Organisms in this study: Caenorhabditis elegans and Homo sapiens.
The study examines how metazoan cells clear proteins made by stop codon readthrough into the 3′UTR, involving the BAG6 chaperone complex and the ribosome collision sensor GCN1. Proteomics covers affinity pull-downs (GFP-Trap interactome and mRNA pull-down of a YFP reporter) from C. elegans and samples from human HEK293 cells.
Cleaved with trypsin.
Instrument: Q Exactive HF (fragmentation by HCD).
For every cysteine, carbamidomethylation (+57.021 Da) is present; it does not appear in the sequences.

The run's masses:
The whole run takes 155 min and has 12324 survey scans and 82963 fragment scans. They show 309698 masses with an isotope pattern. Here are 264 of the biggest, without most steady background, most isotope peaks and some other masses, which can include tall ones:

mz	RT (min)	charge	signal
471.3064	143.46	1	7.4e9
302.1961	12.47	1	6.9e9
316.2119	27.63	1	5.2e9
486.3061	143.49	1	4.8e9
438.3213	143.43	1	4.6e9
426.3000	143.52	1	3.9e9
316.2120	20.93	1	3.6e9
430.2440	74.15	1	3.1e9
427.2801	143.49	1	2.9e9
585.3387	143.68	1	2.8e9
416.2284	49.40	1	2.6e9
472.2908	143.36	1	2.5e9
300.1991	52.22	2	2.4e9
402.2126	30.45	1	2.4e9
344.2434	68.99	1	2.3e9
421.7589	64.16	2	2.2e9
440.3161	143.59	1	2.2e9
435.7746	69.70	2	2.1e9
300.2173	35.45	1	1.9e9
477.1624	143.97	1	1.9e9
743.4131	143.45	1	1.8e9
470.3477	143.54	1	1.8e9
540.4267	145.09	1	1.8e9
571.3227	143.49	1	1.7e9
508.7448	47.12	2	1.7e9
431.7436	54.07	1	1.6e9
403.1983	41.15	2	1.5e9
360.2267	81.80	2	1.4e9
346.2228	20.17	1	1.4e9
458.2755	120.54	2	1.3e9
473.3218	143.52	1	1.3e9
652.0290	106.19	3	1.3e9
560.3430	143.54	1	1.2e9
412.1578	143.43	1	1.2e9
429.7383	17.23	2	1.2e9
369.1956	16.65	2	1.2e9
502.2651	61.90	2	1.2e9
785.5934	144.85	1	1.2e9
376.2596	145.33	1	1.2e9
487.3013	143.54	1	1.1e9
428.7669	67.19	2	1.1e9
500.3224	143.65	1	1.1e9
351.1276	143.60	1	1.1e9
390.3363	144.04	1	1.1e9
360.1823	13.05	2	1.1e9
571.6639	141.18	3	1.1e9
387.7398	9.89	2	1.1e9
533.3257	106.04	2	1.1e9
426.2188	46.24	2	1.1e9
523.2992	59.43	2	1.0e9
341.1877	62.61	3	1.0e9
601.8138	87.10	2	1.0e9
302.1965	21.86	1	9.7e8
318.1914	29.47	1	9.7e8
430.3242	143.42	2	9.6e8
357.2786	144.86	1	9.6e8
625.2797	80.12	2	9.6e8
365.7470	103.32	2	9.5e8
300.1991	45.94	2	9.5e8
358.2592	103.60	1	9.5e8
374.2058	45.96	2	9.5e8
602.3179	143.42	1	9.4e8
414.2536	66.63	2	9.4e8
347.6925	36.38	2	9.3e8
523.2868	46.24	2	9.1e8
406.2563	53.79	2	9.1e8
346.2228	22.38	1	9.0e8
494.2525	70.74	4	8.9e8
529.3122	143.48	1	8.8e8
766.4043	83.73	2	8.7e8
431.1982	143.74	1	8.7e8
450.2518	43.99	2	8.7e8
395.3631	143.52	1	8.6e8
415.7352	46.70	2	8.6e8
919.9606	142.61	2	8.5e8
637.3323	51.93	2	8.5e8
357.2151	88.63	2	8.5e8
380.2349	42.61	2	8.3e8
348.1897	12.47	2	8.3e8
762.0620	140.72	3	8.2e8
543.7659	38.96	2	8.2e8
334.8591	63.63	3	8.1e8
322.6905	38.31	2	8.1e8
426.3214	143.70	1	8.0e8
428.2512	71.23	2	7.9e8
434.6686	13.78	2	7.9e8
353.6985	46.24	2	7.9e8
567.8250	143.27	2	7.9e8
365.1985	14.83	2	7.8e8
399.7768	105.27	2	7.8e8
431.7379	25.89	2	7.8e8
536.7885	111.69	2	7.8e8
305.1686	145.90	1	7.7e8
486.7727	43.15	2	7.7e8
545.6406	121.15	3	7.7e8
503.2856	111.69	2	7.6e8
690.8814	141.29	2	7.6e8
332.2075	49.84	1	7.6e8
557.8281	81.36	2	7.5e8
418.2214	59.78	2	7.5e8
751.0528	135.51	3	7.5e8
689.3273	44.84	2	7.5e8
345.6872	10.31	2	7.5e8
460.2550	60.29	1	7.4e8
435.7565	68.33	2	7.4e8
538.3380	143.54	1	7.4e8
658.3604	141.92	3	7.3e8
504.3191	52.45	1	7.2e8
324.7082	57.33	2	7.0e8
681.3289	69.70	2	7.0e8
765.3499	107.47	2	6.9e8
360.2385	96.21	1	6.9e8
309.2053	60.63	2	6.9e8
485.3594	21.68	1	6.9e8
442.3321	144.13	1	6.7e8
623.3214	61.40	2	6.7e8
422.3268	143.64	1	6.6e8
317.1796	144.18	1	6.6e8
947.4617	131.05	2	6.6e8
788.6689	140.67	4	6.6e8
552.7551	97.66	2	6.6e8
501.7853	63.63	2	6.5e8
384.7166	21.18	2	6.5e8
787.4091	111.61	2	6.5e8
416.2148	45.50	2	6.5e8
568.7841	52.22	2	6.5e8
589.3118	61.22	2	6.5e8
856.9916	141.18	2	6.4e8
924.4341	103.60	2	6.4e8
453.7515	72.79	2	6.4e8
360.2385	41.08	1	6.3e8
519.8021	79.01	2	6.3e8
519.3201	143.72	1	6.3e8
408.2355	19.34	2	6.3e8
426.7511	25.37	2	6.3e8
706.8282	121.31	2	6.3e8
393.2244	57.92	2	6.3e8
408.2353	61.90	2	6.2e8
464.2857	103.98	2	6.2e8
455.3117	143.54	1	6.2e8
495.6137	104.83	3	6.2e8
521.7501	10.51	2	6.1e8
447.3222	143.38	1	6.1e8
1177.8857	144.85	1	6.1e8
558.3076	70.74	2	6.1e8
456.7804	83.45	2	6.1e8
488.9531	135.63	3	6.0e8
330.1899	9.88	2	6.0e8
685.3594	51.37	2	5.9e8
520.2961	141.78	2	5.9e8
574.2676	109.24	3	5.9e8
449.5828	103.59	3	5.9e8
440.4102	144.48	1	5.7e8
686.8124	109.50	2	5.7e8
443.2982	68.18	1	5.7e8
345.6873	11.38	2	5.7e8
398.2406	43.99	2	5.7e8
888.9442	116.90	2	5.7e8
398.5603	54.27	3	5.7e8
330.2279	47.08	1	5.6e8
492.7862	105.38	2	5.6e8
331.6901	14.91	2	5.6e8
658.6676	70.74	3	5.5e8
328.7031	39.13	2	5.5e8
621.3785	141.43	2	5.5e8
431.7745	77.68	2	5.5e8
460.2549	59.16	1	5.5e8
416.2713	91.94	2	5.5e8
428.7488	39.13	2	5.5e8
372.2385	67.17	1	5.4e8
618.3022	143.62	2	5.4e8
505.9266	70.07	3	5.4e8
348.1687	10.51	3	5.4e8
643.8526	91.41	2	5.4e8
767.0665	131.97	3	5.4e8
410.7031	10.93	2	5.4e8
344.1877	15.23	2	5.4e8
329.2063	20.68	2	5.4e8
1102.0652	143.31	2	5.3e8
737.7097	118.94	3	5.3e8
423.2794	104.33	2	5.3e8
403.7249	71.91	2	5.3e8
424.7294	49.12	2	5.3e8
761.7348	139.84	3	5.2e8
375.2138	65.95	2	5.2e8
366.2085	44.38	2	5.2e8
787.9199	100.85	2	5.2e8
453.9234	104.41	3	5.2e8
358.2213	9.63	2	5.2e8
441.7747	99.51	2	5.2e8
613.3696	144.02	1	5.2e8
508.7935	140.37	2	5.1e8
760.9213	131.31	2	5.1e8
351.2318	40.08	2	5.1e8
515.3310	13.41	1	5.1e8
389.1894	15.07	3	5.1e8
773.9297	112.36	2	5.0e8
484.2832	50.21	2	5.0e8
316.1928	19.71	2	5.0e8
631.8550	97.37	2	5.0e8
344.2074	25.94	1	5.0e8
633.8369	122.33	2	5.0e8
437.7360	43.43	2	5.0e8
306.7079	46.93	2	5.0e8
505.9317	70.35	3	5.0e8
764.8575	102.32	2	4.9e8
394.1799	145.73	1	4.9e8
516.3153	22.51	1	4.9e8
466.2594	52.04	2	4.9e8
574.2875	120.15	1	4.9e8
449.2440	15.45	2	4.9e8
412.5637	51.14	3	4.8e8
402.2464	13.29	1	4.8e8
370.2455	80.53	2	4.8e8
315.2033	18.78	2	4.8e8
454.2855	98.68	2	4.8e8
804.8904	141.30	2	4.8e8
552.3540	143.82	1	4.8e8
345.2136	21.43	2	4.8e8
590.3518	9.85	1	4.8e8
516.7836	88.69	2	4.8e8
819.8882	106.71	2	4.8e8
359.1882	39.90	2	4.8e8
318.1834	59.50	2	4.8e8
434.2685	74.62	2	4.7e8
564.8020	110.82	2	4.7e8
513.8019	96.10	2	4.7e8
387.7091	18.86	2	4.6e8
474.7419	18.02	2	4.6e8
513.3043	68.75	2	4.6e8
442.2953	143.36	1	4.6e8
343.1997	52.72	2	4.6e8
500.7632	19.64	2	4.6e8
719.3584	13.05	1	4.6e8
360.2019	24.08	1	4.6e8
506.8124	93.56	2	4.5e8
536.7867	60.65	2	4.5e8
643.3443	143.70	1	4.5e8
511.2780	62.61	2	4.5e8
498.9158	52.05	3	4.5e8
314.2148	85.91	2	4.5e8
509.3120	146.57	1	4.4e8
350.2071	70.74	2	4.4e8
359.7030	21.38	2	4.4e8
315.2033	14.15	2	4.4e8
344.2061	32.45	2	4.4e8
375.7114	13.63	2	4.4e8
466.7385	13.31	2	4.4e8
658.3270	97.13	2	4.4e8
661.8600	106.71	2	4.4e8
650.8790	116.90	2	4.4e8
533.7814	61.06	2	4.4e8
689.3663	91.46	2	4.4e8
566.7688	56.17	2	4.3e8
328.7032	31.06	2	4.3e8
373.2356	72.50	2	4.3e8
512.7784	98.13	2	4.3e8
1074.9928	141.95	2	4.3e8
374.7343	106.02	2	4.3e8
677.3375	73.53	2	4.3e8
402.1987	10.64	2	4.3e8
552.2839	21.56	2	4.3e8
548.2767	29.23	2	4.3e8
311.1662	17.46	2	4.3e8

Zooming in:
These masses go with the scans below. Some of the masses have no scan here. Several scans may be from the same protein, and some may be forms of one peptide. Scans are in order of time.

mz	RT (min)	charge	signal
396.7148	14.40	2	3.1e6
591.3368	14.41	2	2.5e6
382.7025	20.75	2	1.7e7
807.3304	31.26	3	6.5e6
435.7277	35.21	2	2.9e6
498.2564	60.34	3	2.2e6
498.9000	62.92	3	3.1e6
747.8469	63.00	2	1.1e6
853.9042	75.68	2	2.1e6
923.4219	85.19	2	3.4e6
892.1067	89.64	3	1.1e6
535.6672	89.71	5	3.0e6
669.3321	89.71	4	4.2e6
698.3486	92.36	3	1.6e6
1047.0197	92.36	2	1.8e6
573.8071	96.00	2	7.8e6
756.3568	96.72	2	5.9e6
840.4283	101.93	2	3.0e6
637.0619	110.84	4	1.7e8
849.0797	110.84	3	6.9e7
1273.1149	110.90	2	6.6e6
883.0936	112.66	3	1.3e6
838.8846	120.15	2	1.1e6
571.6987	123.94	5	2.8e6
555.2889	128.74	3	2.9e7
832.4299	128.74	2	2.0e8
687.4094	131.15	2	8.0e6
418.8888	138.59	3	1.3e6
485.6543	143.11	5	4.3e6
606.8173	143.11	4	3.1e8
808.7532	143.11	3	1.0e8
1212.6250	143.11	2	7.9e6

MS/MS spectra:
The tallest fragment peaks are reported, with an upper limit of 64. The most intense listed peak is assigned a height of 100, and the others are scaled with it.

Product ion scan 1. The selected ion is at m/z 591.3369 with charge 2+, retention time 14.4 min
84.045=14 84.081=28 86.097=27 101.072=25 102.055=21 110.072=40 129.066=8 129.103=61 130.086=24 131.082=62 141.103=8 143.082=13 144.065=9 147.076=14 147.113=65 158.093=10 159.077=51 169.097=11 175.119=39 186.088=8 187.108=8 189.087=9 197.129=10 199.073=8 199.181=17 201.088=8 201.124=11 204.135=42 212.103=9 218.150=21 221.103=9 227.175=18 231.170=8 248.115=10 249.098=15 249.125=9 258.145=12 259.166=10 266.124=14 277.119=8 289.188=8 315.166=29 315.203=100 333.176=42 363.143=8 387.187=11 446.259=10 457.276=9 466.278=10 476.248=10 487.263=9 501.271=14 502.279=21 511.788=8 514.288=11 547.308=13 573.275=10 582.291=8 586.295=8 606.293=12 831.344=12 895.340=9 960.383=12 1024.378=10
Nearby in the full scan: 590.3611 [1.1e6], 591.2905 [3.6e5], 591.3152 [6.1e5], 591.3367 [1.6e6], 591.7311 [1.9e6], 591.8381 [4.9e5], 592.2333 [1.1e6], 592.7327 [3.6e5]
Identified fragments: no assignments
Proposed peptide: no confident match

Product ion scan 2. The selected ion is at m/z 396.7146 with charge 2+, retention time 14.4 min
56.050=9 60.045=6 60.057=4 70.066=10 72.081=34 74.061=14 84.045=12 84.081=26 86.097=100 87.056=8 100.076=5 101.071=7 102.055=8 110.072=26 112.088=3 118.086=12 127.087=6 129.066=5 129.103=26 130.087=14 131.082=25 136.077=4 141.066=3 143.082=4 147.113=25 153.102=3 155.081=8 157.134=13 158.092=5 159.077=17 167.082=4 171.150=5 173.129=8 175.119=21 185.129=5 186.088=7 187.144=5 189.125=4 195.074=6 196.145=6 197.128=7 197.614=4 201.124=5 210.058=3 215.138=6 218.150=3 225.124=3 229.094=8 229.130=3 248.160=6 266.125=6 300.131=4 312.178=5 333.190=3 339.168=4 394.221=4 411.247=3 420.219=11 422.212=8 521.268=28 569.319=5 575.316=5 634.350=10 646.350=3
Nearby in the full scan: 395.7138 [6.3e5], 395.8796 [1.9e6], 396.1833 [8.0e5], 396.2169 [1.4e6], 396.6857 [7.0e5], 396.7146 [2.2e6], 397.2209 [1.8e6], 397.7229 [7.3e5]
Identified fragments: 60.045: a1, 74.061: immonium T, 86.097: immonium L/I, 112.088: immonium R-NH3, 131.082: a2, 141.066: b2-H2O, 158.092: y1-NH3, 159.077: b2, 175.119: y1, 229.130: y2-NH3, 333.190: y3, 420.219: y4, 521.268: y5, 634.350: y6
Proposed peptide: SAITSSAR
Assignment confidence: 99%

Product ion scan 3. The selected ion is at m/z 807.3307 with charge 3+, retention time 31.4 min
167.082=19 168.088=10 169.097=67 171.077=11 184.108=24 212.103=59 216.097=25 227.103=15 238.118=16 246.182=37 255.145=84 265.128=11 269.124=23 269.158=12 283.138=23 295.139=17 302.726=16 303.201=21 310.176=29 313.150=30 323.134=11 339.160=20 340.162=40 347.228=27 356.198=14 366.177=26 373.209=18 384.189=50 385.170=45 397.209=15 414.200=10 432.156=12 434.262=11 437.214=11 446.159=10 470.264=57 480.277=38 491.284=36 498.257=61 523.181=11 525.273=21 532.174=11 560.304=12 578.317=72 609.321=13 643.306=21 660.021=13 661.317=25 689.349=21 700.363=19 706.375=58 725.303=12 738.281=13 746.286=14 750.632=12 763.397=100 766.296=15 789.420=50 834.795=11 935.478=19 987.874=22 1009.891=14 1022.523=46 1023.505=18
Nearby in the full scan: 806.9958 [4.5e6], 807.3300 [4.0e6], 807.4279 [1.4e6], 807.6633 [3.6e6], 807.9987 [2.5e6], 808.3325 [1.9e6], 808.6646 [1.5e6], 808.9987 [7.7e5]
Identified fragments: no assignments
Proposed peptide: unknown

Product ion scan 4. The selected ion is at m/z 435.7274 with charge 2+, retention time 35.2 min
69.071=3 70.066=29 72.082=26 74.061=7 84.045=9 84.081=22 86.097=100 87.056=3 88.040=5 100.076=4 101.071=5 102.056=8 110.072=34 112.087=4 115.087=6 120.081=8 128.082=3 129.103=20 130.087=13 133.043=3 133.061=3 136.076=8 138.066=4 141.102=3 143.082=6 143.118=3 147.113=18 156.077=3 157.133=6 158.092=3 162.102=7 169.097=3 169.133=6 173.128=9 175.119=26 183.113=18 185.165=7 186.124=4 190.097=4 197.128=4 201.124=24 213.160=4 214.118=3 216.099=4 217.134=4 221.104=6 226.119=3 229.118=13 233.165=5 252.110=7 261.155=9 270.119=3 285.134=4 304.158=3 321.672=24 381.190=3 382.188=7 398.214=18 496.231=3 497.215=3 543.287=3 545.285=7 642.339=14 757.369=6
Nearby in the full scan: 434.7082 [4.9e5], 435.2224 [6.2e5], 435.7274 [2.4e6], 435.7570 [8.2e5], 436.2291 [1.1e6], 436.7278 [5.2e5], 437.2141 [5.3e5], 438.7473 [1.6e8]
Identified fragments: 70.066: immonium P, 84.081: immonium K-NH3, 86.097: immonium L/I, 87.056: immonium N, 88.040: immonium D, 110.072: immonium H, 120.081: immonium F, 129.103: y1-H2O, 130.087: y1-NH3, 147.113: y1, 201.124: a2, 229.118: b2, 252.110: internal-HN, 261.155: y2, 285.134: internal-FH, 321.672: y5 2+, 381.190: y3-NH3, 382.188: internal-PFH, 398.214: y3, 496.231: internal-PFHN, 497.215: internal-DPFH, 545.285: y4, 642.339: y5, 757.369: y6
Proposed peptide: IDPFHNK
Assignment confidence: 99%

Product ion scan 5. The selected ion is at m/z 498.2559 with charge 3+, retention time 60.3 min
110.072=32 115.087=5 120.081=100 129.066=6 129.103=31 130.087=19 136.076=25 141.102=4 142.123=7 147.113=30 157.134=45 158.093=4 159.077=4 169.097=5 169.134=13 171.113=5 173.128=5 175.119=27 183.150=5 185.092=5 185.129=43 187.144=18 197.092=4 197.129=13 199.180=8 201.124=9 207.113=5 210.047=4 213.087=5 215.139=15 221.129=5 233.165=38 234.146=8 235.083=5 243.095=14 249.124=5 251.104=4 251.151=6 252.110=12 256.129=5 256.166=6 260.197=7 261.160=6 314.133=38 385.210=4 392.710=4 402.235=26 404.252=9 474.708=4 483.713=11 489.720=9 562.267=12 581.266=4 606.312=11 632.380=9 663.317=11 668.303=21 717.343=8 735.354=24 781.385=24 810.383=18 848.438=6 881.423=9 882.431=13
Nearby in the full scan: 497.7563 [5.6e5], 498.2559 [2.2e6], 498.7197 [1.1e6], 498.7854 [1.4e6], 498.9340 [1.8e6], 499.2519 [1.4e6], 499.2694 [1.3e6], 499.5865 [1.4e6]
Identified fragments: no assignments
Proposed peptide: not identified

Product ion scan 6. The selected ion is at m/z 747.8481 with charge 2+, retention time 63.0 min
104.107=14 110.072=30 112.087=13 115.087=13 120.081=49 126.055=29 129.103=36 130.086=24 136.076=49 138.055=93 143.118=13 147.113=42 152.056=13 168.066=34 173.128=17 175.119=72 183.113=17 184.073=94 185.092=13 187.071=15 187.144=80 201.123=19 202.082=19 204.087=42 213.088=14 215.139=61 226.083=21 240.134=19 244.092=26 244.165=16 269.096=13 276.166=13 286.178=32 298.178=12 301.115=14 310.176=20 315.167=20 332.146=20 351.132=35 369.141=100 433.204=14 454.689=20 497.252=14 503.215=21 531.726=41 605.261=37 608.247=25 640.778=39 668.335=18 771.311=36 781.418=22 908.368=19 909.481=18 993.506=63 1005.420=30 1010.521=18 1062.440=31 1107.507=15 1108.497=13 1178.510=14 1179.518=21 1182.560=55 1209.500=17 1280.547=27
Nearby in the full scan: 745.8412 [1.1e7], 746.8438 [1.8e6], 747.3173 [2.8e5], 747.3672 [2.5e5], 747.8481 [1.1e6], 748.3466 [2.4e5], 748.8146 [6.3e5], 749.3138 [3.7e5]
Identified fragments: 110.072: immonium H, 112.087: immonium R-NH3, 120.081: immonium F, 136.076: immonium Y, 175.119: y1, 187.144: a2, 215.139: b2, 286.178: b3, 454.689: y7 2+, 503.215: y8 2+, 531.726: y9 2+, 605.261: y10 2+, 608.247: y5, 640.778: y11 2+, 771.311: y6, 908.368: y7, 1005.420: y8, 1062.440: y9, 1280.547: y11
Proposed peptide: TIAFGPHYSGCER
Assignment confidence: 99%

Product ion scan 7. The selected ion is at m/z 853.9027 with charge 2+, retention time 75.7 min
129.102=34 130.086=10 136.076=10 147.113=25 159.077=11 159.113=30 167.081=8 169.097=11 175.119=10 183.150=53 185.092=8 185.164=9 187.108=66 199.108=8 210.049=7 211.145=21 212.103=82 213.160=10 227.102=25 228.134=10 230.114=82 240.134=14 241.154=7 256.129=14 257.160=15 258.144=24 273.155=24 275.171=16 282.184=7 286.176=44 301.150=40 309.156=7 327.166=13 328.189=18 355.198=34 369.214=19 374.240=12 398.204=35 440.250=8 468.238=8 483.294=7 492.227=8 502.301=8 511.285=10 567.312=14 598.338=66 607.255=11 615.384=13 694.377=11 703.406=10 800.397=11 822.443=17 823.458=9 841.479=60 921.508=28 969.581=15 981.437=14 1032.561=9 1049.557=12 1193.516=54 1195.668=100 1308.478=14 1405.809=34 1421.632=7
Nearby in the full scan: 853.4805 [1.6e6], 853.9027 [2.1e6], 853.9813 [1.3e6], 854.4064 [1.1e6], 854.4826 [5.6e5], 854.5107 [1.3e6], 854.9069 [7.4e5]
Identified fragments: 129.102: y1-H2O, 130.086: y1-NH3, 147.113: y1, 159.113: a2, 169.097: b2-H2O, 187.108: b2, 286.176: b3, 492.227: y4, 607.255: y5, 981.437: y9, 1193.516: y11, 1421.632: y13
Proposed peptide: SVVLDPDSSTVDEESK
Assignment confidence: 90%
Further peaks fit a co-eluting peptide: ASAAPIPEKPEIQVQK, 2+, precursor 853.48. Ions: 159.077: b2, 230.114: b3, 275.171: y2, 301.150: b4, 374.240: y3, 398.204: b5, 502.301: y4, 511.285: b6, 615.384: y5, 841.479: y7, 1195.668: y10, 1405.809: y12

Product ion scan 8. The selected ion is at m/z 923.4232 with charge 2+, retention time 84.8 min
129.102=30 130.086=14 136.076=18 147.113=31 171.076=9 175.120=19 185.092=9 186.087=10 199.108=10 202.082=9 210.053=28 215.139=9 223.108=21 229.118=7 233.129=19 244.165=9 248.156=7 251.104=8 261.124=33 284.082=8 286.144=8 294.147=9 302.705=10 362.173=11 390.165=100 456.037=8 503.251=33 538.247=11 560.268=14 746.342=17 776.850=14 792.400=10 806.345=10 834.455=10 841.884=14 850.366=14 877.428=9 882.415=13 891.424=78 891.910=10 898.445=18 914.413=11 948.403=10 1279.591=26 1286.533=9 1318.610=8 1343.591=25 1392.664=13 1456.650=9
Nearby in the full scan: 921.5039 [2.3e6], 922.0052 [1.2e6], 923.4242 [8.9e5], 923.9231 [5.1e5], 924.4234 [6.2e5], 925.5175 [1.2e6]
Identified fragments: no assignments
Proposed peptide: no reliable match

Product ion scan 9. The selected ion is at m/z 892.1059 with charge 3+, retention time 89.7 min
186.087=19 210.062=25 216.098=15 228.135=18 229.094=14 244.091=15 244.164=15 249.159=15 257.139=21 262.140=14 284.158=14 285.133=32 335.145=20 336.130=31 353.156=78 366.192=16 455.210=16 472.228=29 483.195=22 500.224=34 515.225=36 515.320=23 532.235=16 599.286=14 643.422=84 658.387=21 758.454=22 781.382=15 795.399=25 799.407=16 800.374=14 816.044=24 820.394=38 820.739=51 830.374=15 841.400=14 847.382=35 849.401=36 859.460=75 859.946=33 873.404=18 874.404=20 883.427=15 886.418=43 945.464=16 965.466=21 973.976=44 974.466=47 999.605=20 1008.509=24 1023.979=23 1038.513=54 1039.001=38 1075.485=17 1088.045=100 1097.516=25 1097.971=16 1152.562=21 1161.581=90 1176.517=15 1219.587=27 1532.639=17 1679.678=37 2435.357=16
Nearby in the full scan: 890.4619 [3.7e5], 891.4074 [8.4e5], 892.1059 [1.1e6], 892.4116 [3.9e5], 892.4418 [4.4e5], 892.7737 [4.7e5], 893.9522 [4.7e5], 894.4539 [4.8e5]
Identified fragments: 216.098: b2, 228.135: internal-NL, 244.091: internal-DQ, 257.139: internal-HF-CO, 285.133: internal-HF, 335.145: b3-H2O, 336.130: b3-NH3, 353.156: b3, 472.228: a4, 483.195: b4-NH3, 500.224: b4, 515.225: internal-NRED, 599.286: b5, 643.422: y5, 758.454: y6, 859.460: y14 2+, 886.418: p-NH3 3+, 945.464: y16 2+, 965.466: y17-NH3 2+, 973.976: y17 2+, 999.605: y8, 1038.513: y18 2+, 1088.045: y19 2+, 1152.562: y20-H2O 2+, 1161.581: y20 2+
Proposed peptide: TNHFVEGGDFGNREDQIN[Deamidated]NLLRK
Assignment confidence: 85%

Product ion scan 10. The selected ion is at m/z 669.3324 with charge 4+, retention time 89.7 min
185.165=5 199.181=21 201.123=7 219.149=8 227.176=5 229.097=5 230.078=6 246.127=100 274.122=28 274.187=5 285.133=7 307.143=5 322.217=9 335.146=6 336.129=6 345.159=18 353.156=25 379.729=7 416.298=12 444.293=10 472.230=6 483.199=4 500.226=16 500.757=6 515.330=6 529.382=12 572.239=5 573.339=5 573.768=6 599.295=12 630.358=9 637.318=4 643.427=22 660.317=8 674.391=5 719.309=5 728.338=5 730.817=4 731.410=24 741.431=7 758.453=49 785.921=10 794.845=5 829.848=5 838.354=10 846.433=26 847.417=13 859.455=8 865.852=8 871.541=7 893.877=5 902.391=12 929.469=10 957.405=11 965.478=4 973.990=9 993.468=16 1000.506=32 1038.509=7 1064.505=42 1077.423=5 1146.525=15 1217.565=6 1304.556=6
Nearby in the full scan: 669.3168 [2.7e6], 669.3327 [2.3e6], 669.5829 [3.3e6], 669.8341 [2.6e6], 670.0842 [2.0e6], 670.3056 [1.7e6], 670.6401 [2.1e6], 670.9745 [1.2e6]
Same neutral mass as scan 9, at another charge and at about the same time. Recurring here: that scan's b3, b4, b5, y5, y6, y14 2+, y17 2+ and y18 2+.
Identified fragments: 230.078: internal-GGD, 322.217: y5 2+, 335.146: b3-H2O, 336.129: b3-NH3, 353.156: b3, 379.729: y6 2+, 416.298: y3, 472.230: a4, 483.199: b4-NH3, 500.226: b4, 529.382: y4, 599.295: b5, 643.427: y5, 728.338: b6, 741.431: y6-NH3, 758.453: y6, 785.921: y13 2+, 829.848: b15-NH3 2+, 838.354: b15 2+, 859.455: y14 2+, 871.541: y7, 893.877: b16-NH3 2+, 902.391: b16 2+, 957.405: b9, 965.478: y17-NH3 2+, 973.990: y17 2+, 1038.509: y18 2+
Proposed peptide: TNHFVEGGDFGNREDQIN[Deamidated]NLLRK
Assignment confidence: 98%

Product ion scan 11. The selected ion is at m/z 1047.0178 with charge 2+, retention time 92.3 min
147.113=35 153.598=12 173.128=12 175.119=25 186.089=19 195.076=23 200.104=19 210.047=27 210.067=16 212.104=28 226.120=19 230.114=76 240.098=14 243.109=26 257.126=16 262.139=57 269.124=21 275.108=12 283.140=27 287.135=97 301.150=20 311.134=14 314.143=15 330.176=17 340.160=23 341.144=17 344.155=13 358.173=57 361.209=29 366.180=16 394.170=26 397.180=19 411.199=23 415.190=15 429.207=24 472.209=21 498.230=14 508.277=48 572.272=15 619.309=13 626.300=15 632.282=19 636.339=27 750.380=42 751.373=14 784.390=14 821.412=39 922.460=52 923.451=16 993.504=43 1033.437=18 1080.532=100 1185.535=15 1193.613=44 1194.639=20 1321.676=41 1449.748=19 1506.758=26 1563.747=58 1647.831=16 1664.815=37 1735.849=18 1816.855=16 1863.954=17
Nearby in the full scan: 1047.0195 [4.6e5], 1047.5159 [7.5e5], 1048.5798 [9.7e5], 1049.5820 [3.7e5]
Identified fragments: 147.113: y1, 186.089: internal-QG, 200.104: internal-GAA, 212.104: b2-H2O, 230.114: b2, 243.109: internal-NQ, 257.126: internal-QQ, 262.139: y2, 269.124: b3-H2O, 287.135: b3, 301.150: internal-GAAT, 314.143: internal-GQQ, 330.176: a4, 340.160: b4-H2O, 341.144: b4-NH3, 344.155: internal-TGGQ, 358.173: b4, 361.209: y3, 411.199: b5-H2O, 429.207: b5, 508.277: y4, 619.309: y5-NH3, 626.300: b8-H2O, 636.339: y5, 750.380: y6, 821.412: y7, 922.460: y8, 923.451: y19-H2O 2+, 993.504: y9, 1080.532: y10, 1193.613: y11, 1321.676: y12, 1449.748: y13, 1506.758: y14, 1563.747: y15, 1664.815: y16, 1735.849: y17, 1863.954: y19
Proposed peptide: TQGAATGGQQLSATANQFVDK
Assignment confidence: 99%

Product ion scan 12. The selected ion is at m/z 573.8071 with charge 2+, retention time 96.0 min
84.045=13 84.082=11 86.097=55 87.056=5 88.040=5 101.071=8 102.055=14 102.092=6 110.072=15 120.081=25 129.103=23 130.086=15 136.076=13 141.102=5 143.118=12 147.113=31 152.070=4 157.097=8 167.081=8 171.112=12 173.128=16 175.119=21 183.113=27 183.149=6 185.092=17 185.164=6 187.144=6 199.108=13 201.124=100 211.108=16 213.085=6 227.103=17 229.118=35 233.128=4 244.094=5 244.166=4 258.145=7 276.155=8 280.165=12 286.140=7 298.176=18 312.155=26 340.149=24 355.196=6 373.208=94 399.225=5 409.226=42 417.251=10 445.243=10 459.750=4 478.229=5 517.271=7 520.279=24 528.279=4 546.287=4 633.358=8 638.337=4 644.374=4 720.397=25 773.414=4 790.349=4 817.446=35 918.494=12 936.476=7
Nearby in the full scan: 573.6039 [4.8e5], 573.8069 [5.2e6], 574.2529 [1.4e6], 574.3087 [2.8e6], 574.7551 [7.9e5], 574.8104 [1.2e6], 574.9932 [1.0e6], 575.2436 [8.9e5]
Identified fragments: 84.045: immonium E-H2O, 84.082: immonium K-NH3, 86.097: immonium L/I, 102.055: a1, 120.081: immonium F, 129.103: y1-H2O, 130.086: y1-NH3, 147.113: y1, 157.097: internal-PS-CO, 167.081: internal-PS-H2O, 171.112: internal-TP-CO, 185.092: internal-PS, 199.108: internal-TP, 201.124: a2, 211.108: b2-H2O, 227.103: internal-PE, 229.118: b2, 258.145: y2-H2O, 276.155: y2, 280.165: internal-VTP-H2O, 286.140: internal-TPS, 298.176: internal-VTP, 312.155: b3-H2O, 355.196: y3-H2O, 373.208: y3, 399.225: internal-TPSL, 409.226: y7 2+, 445.243: internal-PSLF, 459.750: y8 2+, 520.279: y4, 633.358: y5, 720.397: y6, 817.446: y7, 918.494: y8
Proposed peptide: EVTPSLFPEK
Assignment confidence: 99%

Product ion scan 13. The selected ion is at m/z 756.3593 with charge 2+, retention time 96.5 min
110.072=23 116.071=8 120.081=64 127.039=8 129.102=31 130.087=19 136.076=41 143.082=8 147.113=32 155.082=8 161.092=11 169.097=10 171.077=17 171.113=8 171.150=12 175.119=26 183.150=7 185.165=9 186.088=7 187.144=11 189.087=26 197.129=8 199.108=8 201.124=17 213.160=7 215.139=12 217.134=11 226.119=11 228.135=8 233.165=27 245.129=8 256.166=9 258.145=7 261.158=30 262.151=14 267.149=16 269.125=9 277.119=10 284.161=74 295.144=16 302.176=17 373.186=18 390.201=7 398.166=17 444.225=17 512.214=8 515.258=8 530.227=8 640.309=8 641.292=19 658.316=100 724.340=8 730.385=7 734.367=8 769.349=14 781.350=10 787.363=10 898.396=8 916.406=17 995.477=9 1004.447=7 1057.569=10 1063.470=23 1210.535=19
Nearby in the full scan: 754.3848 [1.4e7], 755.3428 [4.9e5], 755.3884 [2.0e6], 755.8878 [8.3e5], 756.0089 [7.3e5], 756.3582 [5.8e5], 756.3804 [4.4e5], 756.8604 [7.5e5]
Identified fragments: 120.081: immonium F, 129.102: y1-H2O, 130.087: y1-NH3, 147.113: y1, 155.082: internal-PG, 161.092: a2, 171.077: b2-H2O, 187.144: internal-TI-CO, 189.087: b2, 197.129: internal-TI-H2O, 215.139: internal-TI, 261.158: y2, 267.149: internal-FF-CO, 269.125: internal-PGN, 277.119: internal-FE, 284.161: b3-H2O, 295.144: internal-FF, 302.176: b3, 390.201: y3, 398.166: internal-EPGN, 512.214: internal-PGNEN, 640.309: y6-H2O, 641.292: y6-NH3, 658.316: y6, 769.349: y7-H2O, 787.363: y7, 898.396: y8-H2O, 916.406: y8, 1063.470: y9, 1210.535: y10
Proposed peptide: STIFFEEPGNENK
Assignment confidence: 99%

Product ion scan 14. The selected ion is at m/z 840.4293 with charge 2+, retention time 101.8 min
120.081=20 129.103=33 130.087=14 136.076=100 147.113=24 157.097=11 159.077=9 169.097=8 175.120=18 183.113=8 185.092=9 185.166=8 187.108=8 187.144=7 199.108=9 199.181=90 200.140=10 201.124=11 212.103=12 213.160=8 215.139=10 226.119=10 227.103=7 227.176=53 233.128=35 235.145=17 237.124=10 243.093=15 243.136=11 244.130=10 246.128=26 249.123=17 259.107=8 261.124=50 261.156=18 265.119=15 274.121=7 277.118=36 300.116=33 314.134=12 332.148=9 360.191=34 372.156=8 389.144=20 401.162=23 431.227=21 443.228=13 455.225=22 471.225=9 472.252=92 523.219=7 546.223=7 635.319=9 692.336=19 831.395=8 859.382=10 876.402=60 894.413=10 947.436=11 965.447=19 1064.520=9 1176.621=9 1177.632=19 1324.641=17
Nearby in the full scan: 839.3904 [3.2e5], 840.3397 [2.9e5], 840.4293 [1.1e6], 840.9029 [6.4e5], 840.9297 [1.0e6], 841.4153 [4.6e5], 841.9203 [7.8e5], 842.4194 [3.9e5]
Identified fragments: 129.103: y1-H2O, 130.087: y1-NH3, 136.076: immonium Y, 147.113: y1, 199.181: a2, 227.176: b2, 244.130: y2-NH3, 261.156: y2, 360.191: internal-PYV, 431.227: internal-PYVA, 455.225: y4-NH3, 472.252: y4, 635.319: y5, 692.336: y6, 894.413: y7, 965.447: y8, 1064.520: y9, 1324.641: y11
Proposed peptide: IIEPYVAW[Oxidation]GYPNNK
Assignment confidence: 90%

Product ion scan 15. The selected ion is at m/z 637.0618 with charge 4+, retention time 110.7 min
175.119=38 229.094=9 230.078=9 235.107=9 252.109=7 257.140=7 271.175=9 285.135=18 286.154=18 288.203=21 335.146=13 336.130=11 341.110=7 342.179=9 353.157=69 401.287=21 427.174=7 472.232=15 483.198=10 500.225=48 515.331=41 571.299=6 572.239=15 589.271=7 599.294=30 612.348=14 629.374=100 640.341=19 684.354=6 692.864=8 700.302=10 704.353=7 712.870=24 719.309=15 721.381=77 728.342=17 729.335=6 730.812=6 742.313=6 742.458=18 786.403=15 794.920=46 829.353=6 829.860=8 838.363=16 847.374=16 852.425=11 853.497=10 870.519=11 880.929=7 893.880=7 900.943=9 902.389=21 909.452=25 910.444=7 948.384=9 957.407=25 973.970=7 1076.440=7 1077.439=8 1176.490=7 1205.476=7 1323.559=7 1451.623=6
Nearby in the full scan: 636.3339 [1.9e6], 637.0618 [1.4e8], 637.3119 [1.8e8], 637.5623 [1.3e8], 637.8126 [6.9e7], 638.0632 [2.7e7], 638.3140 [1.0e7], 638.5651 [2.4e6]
Relative to scan 9, the neutral mass is about 129.08 Da lighter. Recurring here: that scan's b3, b4 and b5. Shifted by that mass, divided by the ion's charge: that scan's y6 to 629.374 (y5 here), y8 to 870.519 (y7 here), y14 2+ to 794.920 (y13 2+ here), y17 2+ to 909.452 (y16 2+ here), y18 2+ to 973.970 (y17 2+ here).
Identified fragments: 175.119: y1, 229.094: internal-NN, 230.078: internal-GGD, 252.109: internal-NH, 257.140: internal-HF-CO, 271.175: y2-NH3, 285.135: internal-HF, 286.154: internal-RE, 288.203: y2, 335.146: b3-H2O, 336.130: b3-NH3, 342.179: internal-INN, 353.157: b3, 401.287: y3, 472.232: a4, 483.198: b4-NH3, 500.225: b4, 515.331: y4, 571.299: a5, 599.294: b5, 612.348: y5-NH3, 629.374: y5, 684.354: y11-NH3 2+, 692.864: y11 2+, 712.870: y12-NH3 2+, 721.381: y12 2+, 728.342: b6, 742.458: y6, 786.403: y13-NH3 2+, 794.920: y13 2+, 829.353: b15-H2O 2+, 829.860: b15-H2O 2+ isotope, 838.363: b15 2+, 852.425: y14 2+, 853.497: y7-NH3, 870.519: y7, 893.880: b16-NH3 2+, 900.943: y16-NH3 2+, 902.389: b16 2+, 909.452: y16 2+, 957.407: b9, 973.970: y17 2+
Proposed peptide: TNHFVEGGDFGNREDQINNLLR
Assignment confidence: 99%

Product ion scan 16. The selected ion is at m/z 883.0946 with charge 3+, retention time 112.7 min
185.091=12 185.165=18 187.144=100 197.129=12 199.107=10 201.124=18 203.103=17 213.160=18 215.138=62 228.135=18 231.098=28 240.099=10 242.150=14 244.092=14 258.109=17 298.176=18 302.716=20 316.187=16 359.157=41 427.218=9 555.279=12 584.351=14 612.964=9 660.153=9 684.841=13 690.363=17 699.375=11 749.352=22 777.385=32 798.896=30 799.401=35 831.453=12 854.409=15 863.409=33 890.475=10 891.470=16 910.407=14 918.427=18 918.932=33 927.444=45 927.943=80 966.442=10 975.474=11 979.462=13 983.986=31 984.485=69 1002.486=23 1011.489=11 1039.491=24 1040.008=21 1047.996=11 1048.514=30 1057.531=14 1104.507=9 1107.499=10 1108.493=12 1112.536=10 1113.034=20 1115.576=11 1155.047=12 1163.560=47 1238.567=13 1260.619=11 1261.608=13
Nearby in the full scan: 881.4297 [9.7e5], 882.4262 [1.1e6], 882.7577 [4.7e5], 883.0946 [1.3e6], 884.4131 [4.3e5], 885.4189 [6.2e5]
Identified fragments: no assignments
Proposed peptide: not identified

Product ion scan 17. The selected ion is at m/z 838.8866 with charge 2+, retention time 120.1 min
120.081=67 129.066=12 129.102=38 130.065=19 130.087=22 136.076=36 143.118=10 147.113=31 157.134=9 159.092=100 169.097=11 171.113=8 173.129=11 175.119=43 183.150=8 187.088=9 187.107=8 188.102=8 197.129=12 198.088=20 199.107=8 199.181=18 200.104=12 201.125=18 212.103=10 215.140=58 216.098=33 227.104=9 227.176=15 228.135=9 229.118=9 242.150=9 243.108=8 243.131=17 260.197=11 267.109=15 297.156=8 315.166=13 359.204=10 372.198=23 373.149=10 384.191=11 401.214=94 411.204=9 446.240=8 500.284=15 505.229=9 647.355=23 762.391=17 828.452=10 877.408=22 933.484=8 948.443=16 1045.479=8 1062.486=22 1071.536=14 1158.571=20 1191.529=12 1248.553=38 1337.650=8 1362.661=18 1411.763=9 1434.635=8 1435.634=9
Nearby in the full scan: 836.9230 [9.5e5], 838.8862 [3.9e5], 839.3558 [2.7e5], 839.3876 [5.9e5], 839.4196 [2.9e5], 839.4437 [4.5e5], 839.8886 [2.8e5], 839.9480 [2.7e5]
Identified fragments: 120.081: immonium F, 159.092: immonium W, 175.119: y1, 197.129: internal-VP, 199.107: internal-PE-CO, 215.140: a2, 227.104: internal-PE, 243.131: b2, 373.149: internal-WGE, 384.191: y3-NH3, 401.214: y3, 411.204: b3-H2O, 500.284: y4, 647.355: y5, 877.408: y7, 948.443: y8, 1062.486: y9, 1191.529: y10, 1248.553: y11, 1434.635: y12, 1435.634: y12 isotope
Proposed peptide: EIWGENADDFVPER
Assignment confidence: 99%

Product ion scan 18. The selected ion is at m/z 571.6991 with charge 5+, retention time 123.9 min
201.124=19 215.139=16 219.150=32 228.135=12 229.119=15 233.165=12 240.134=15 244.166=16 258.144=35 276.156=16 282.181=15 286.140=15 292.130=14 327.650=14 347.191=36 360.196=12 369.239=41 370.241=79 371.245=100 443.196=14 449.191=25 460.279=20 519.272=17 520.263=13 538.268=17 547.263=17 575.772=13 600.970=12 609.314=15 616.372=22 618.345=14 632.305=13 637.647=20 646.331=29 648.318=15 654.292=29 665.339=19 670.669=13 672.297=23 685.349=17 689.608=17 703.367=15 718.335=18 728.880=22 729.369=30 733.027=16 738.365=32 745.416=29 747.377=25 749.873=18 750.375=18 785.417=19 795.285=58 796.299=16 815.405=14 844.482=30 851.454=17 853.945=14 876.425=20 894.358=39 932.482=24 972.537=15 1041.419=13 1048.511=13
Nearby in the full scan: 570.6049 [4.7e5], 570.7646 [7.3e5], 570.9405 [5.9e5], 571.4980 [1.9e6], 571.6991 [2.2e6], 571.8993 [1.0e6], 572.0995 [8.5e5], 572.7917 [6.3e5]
Identified fragments: 219.150: a2, 258.144: y2-H2O, 276.156: y2, 286.140: internal-VEG, 347.191: y3, 460.279: y4, 547.263: internal-FRNE, 616.372: y6, 646.331: b5, 665.339: y18 3+, 670.669: b17 3+, 728.880: y13 2+, 729.369: b6-H2O, 745.416: y7, 747.377: b6, 785.417: y14 2+, 844.482: y8, 853.945: y15 2+, 972.537: y9
Proposed peptide: VFRNETLDATHLAEFHQVEGVIAEK picked at isotope +1
Assignment confidence: 99%

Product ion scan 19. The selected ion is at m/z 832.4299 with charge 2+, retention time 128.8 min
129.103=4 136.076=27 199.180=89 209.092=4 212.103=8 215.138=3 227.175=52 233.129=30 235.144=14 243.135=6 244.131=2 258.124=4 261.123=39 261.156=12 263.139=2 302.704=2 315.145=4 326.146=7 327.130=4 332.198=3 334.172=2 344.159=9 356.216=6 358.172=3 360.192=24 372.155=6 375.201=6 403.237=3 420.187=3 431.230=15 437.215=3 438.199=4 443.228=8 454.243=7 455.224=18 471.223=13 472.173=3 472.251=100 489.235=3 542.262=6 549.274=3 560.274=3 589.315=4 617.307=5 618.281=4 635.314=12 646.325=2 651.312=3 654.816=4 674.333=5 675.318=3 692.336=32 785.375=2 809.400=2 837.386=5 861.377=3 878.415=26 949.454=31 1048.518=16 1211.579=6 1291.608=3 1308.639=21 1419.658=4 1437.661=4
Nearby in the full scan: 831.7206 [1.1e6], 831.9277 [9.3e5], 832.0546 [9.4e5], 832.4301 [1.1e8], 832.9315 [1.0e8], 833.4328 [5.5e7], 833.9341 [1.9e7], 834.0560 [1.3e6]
Relative to scan 14, the neutral mass is about 16.00 Da lighter. Shared peaks include scan 14's b2, y2, y4, y5 and y6. Moved by the same mass: scan 14's y7 to 878.415, y8 to 949.454, y9 to 1048.518, y11 to 1308.639.
Identified fragments: 129.103: y1-H2O, 136.076: immonium Y, 199.180: a2, 212.103: internal-PN, 215.138: internal-IE-CO, 227.175: b2, 233.129: internal-PY-CO, 235.144: internal-YV-CO, 243.135: internal-IE, 244.131: y2-NH3, 258.124: internal-AW, 261.123: internal-PY, 261.156: y2, 263.139: internal-YV, 315.145: internal-AWG, 326.146: internal-PNN, 356.216: b3, 358.172: y3-NH3, 360.192: internal-PYV, 375.201: y3, 431.230: internal-PYVA, 454.243: y4-H2O, 455.224: y4-NH3, 472.251: y4, 489.235: internal-EPYV, 617.307: internal-PYVAW, 618.281: y5-NH3, 635.314: y5, 654.816: y11 2+, 674.333: internal-PYVAWG, 675.318: y6-NH3, 692.336: y6, 878.415: y7, 949.454: y8, 1048.518: y9, 1211.579: y10, 1291.608: y11-NH3, 1308.639: y11, 1419.658: y12-H2O
Proposed peptide: IIEPYVAWGYPNNK
Assignment confidence: 99%

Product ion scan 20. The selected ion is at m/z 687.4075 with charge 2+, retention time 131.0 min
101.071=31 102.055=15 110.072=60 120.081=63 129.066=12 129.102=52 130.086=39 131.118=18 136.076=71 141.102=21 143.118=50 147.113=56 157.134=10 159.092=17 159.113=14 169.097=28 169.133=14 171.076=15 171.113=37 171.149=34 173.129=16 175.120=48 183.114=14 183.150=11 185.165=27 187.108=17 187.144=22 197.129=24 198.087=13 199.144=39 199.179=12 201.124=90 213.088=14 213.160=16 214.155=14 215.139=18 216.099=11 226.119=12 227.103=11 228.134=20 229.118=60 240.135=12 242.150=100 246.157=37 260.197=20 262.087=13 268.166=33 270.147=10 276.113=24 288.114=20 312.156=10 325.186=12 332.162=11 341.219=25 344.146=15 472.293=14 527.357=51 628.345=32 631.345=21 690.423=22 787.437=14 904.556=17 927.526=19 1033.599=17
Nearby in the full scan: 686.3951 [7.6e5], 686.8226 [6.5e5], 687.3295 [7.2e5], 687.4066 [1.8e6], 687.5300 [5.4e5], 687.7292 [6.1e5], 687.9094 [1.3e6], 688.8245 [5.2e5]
Identified fragments: 101.071: a2, 102.055: immonium E, 129.066: b2, 129.102: y1-H2O, 130.086: y1-NH3, 136.076: immonium Y, 147.113: y1, 214.155: a3, 242.150: b3, 260.197: y2, 268.166: internal-PAV, 332.162: internal-YPA, 341.219: b4, 527.357: y5, 690.423: y6, 904.556: y8, 1033.599: y9
Proposed peptide: GAIVETIYPAVIK
Assignment confidence: 99%

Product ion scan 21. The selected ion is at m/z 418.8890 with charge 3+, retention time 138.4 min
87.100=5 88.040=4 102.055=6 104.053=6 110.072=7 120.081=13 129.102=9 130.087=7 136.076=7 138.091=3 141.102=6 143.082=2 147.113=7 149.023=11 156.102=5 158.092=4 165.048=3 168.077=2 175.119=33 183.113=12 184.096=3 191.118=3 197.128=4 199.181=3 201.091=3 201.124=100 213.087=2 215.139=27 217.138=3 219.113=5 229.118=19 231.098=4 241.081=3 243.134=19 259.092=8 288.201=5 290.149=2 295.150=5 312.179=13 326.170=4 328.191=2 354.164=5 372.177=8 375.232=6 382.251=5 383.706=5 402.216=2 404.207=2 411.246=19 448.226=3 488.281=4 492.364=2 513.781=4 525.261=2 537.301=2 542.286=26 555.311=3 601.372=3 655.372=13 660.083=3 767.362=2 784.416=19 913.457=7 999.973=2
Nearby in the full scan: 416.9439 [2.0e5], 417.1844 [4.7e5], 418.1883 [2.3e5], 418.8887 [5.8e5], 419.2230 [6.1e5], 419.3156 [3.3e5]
Identified fragments: 88.040: a1, 102.055: immonium E, 104.053: immonium M, 110.072: immonium H, 158.092: y1-NH3, 175.119: y1, 201.124: a2, 215.139: internal-LE-CO, 229.118: b2, 231.098: internal-EE-CO, 241.081: internal-EE-H2O, 243.134: internal-LE, 259.092: internal-EE, 295.150: y2-NH3, 312.179: y2, 328.191: y5 2+, 354.164: internal-LEE-H2O, 372.177: internal-LEE, 383.706: y6-H2O 2+, 411.246: y3, 448.226: y7-H2O 2+, 525.261: y4-NH3, 542.286: y4, 655.372: y5, 784.416: y6, 913.457: y7
Proposed peptide: DLLEEIMVHR
Assignment confidence: 99%

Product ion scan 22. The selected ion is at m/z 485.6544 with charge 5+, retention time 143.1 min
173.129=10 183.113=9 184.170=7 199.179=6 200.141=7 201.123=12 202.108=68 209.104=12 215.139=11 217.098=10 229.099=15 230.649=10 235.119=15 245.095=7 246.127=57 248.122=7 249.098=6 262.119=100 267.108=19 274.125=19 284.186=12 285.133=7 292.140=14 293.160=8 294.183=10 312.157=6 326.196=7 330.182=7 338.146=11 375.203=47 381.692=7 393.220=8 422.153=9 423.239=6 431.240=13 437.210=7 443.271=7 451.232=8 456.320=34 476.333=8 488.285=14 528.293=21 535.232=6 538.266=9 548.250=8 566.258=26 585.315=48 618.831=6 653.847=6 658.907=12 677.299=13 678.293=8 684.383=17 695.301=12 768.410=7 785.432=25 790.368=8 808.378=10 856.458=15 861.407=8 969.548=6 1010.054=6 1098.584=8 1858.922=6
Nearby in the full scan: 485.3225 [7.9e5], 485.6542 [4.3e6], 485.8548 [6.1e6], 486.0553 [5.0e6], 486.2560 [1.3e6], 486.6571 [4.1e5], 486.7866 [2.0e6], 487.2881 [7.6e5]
Identified fragments: 245.095: b2-NH3, 262.119: b2, 292.140: internal-GPH, 293.160: y5 2+, 294.183: y2, 338.146: internal-AHE, 375.203: b3, 393.220: y7 2+, 431.240: y3, 451.232: internal-LAHE, 488.285: b4, 528.293: y4, 585.315: y5, 653.847: y12 2+, 684.383: y6, 768.410: y7-NH3, 785.432: y7, 856.458: y8, 969.548: y9, 1098.584: y10
Proposed peptide: FNIICLEDLAHEIATVGPHFK
Assignment confidence: 99%

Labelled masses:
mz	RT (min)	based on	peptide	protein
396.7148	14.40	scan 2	SAITSSAR	IBR domain-containing protein (Q966A5)
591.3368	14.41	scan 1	unlabelled	-
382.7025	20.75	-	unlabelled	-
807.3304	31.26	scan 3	unlabelled	-
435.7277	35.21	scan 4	IDPFHNK	pptr-1
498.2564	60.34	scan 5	unlabelled	-
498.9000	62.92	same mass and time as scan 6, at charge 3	TIAFGPHYSGCER	mig-6
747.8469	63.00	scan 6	TIAFGPHYSGCER	mig-6
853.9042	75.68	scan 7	SVVLDPDSSTVDEESK	xnp-1
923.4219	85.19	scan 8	unlabelled	-
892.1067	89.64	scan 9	TNHFVEGGDFGNREDQIN[Deamidated]NLLRK	rpl-7
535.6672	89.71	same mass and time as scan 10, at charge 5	TNHFVEGGDFGNREDQIN[Deamidated]NLLRK	rpl-7
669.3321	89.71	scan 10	TNHFVEGGDFGNREDQIN[Deamidated]NLLRK	rpl-7
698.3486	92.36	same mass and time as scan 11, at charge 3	TQGAATGGQQLSATANQFVDK	pptr-1
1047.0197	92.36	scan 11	TQGAATGGQQLSATANQFVDK	pptr-1
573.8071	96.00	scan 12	EVTPSLFPEK	pptr-1
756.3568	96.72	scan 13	STIFFEEPGNENK	IBR domain-containing protein (Q966A5)
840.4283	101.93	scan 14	IIEPYVAW[Oxidation]GYPNNK	rpl-7
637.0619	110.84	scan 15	TNHFVEGGDFGNREDQINNLLR	rpl-7
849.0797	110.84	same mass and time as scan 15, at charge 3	TNHFVEGGDFGNREDQINNLLR	rpl-7
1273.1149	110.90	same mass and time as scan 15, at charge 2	TNHFVEGGDFGNREDQINNLLR	rpl-7
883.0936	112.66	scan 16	unlabelled	-
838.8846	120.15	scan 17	EIWGENADDFVPER	cyp-13B1
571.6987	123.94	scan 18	VFRNETLDATHLAEFHQVEGVIAEK picked at isotope +1	fars-1
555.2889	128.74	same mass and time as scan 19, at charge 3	IIEPYVAWGYPNNK	rpl-7
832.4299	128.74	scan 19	IIEPYVAWGYPNNK	rpl-7
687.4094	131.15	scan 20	GAIVETIYPAVIK	pptr-1
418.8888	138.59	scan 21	DLLEEIMVHR	IBR domain-containing protein (Q966A5)
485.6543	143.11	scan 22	FNIICLEDLAHEIATVGPHFK	rpl-7
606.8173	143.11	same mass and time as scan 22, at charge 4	FNIICLEDLAHEIATVGPHFK	rpl-7
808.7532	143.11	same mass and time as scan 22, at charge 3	FNIICLEDLAHEIATVGPHFK	rpl-7
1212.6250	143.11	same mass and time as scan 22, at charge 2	FNIICLEDLAHEIATVGPHFK	rpl-7

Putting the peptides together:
- Scans 2, 13 and 21: 3 peptides of IBR domain-containing protein (CELE_Y58A7A.4, Q966A5). These scans cover residues 174-181, 632-644 and 853-862 of its 904 residues.
- Scans 4, 11, 12 and 20: 4 peptides of Serine/threonine-protein phosphatase 2A regulatory subunit pptr-1 (pptr-1, O18178). These scans cover residues 20-47, 130-142 and 488-497 of its 542 residues.
- Scans 9, 10, 14, 15, 19 and 22: 4 peptides of Large ribosomal subunit protein uL30 (rpl-7, O01802). These scans cover residues 131-144, 178-198 and 220-242 of its 244 residues.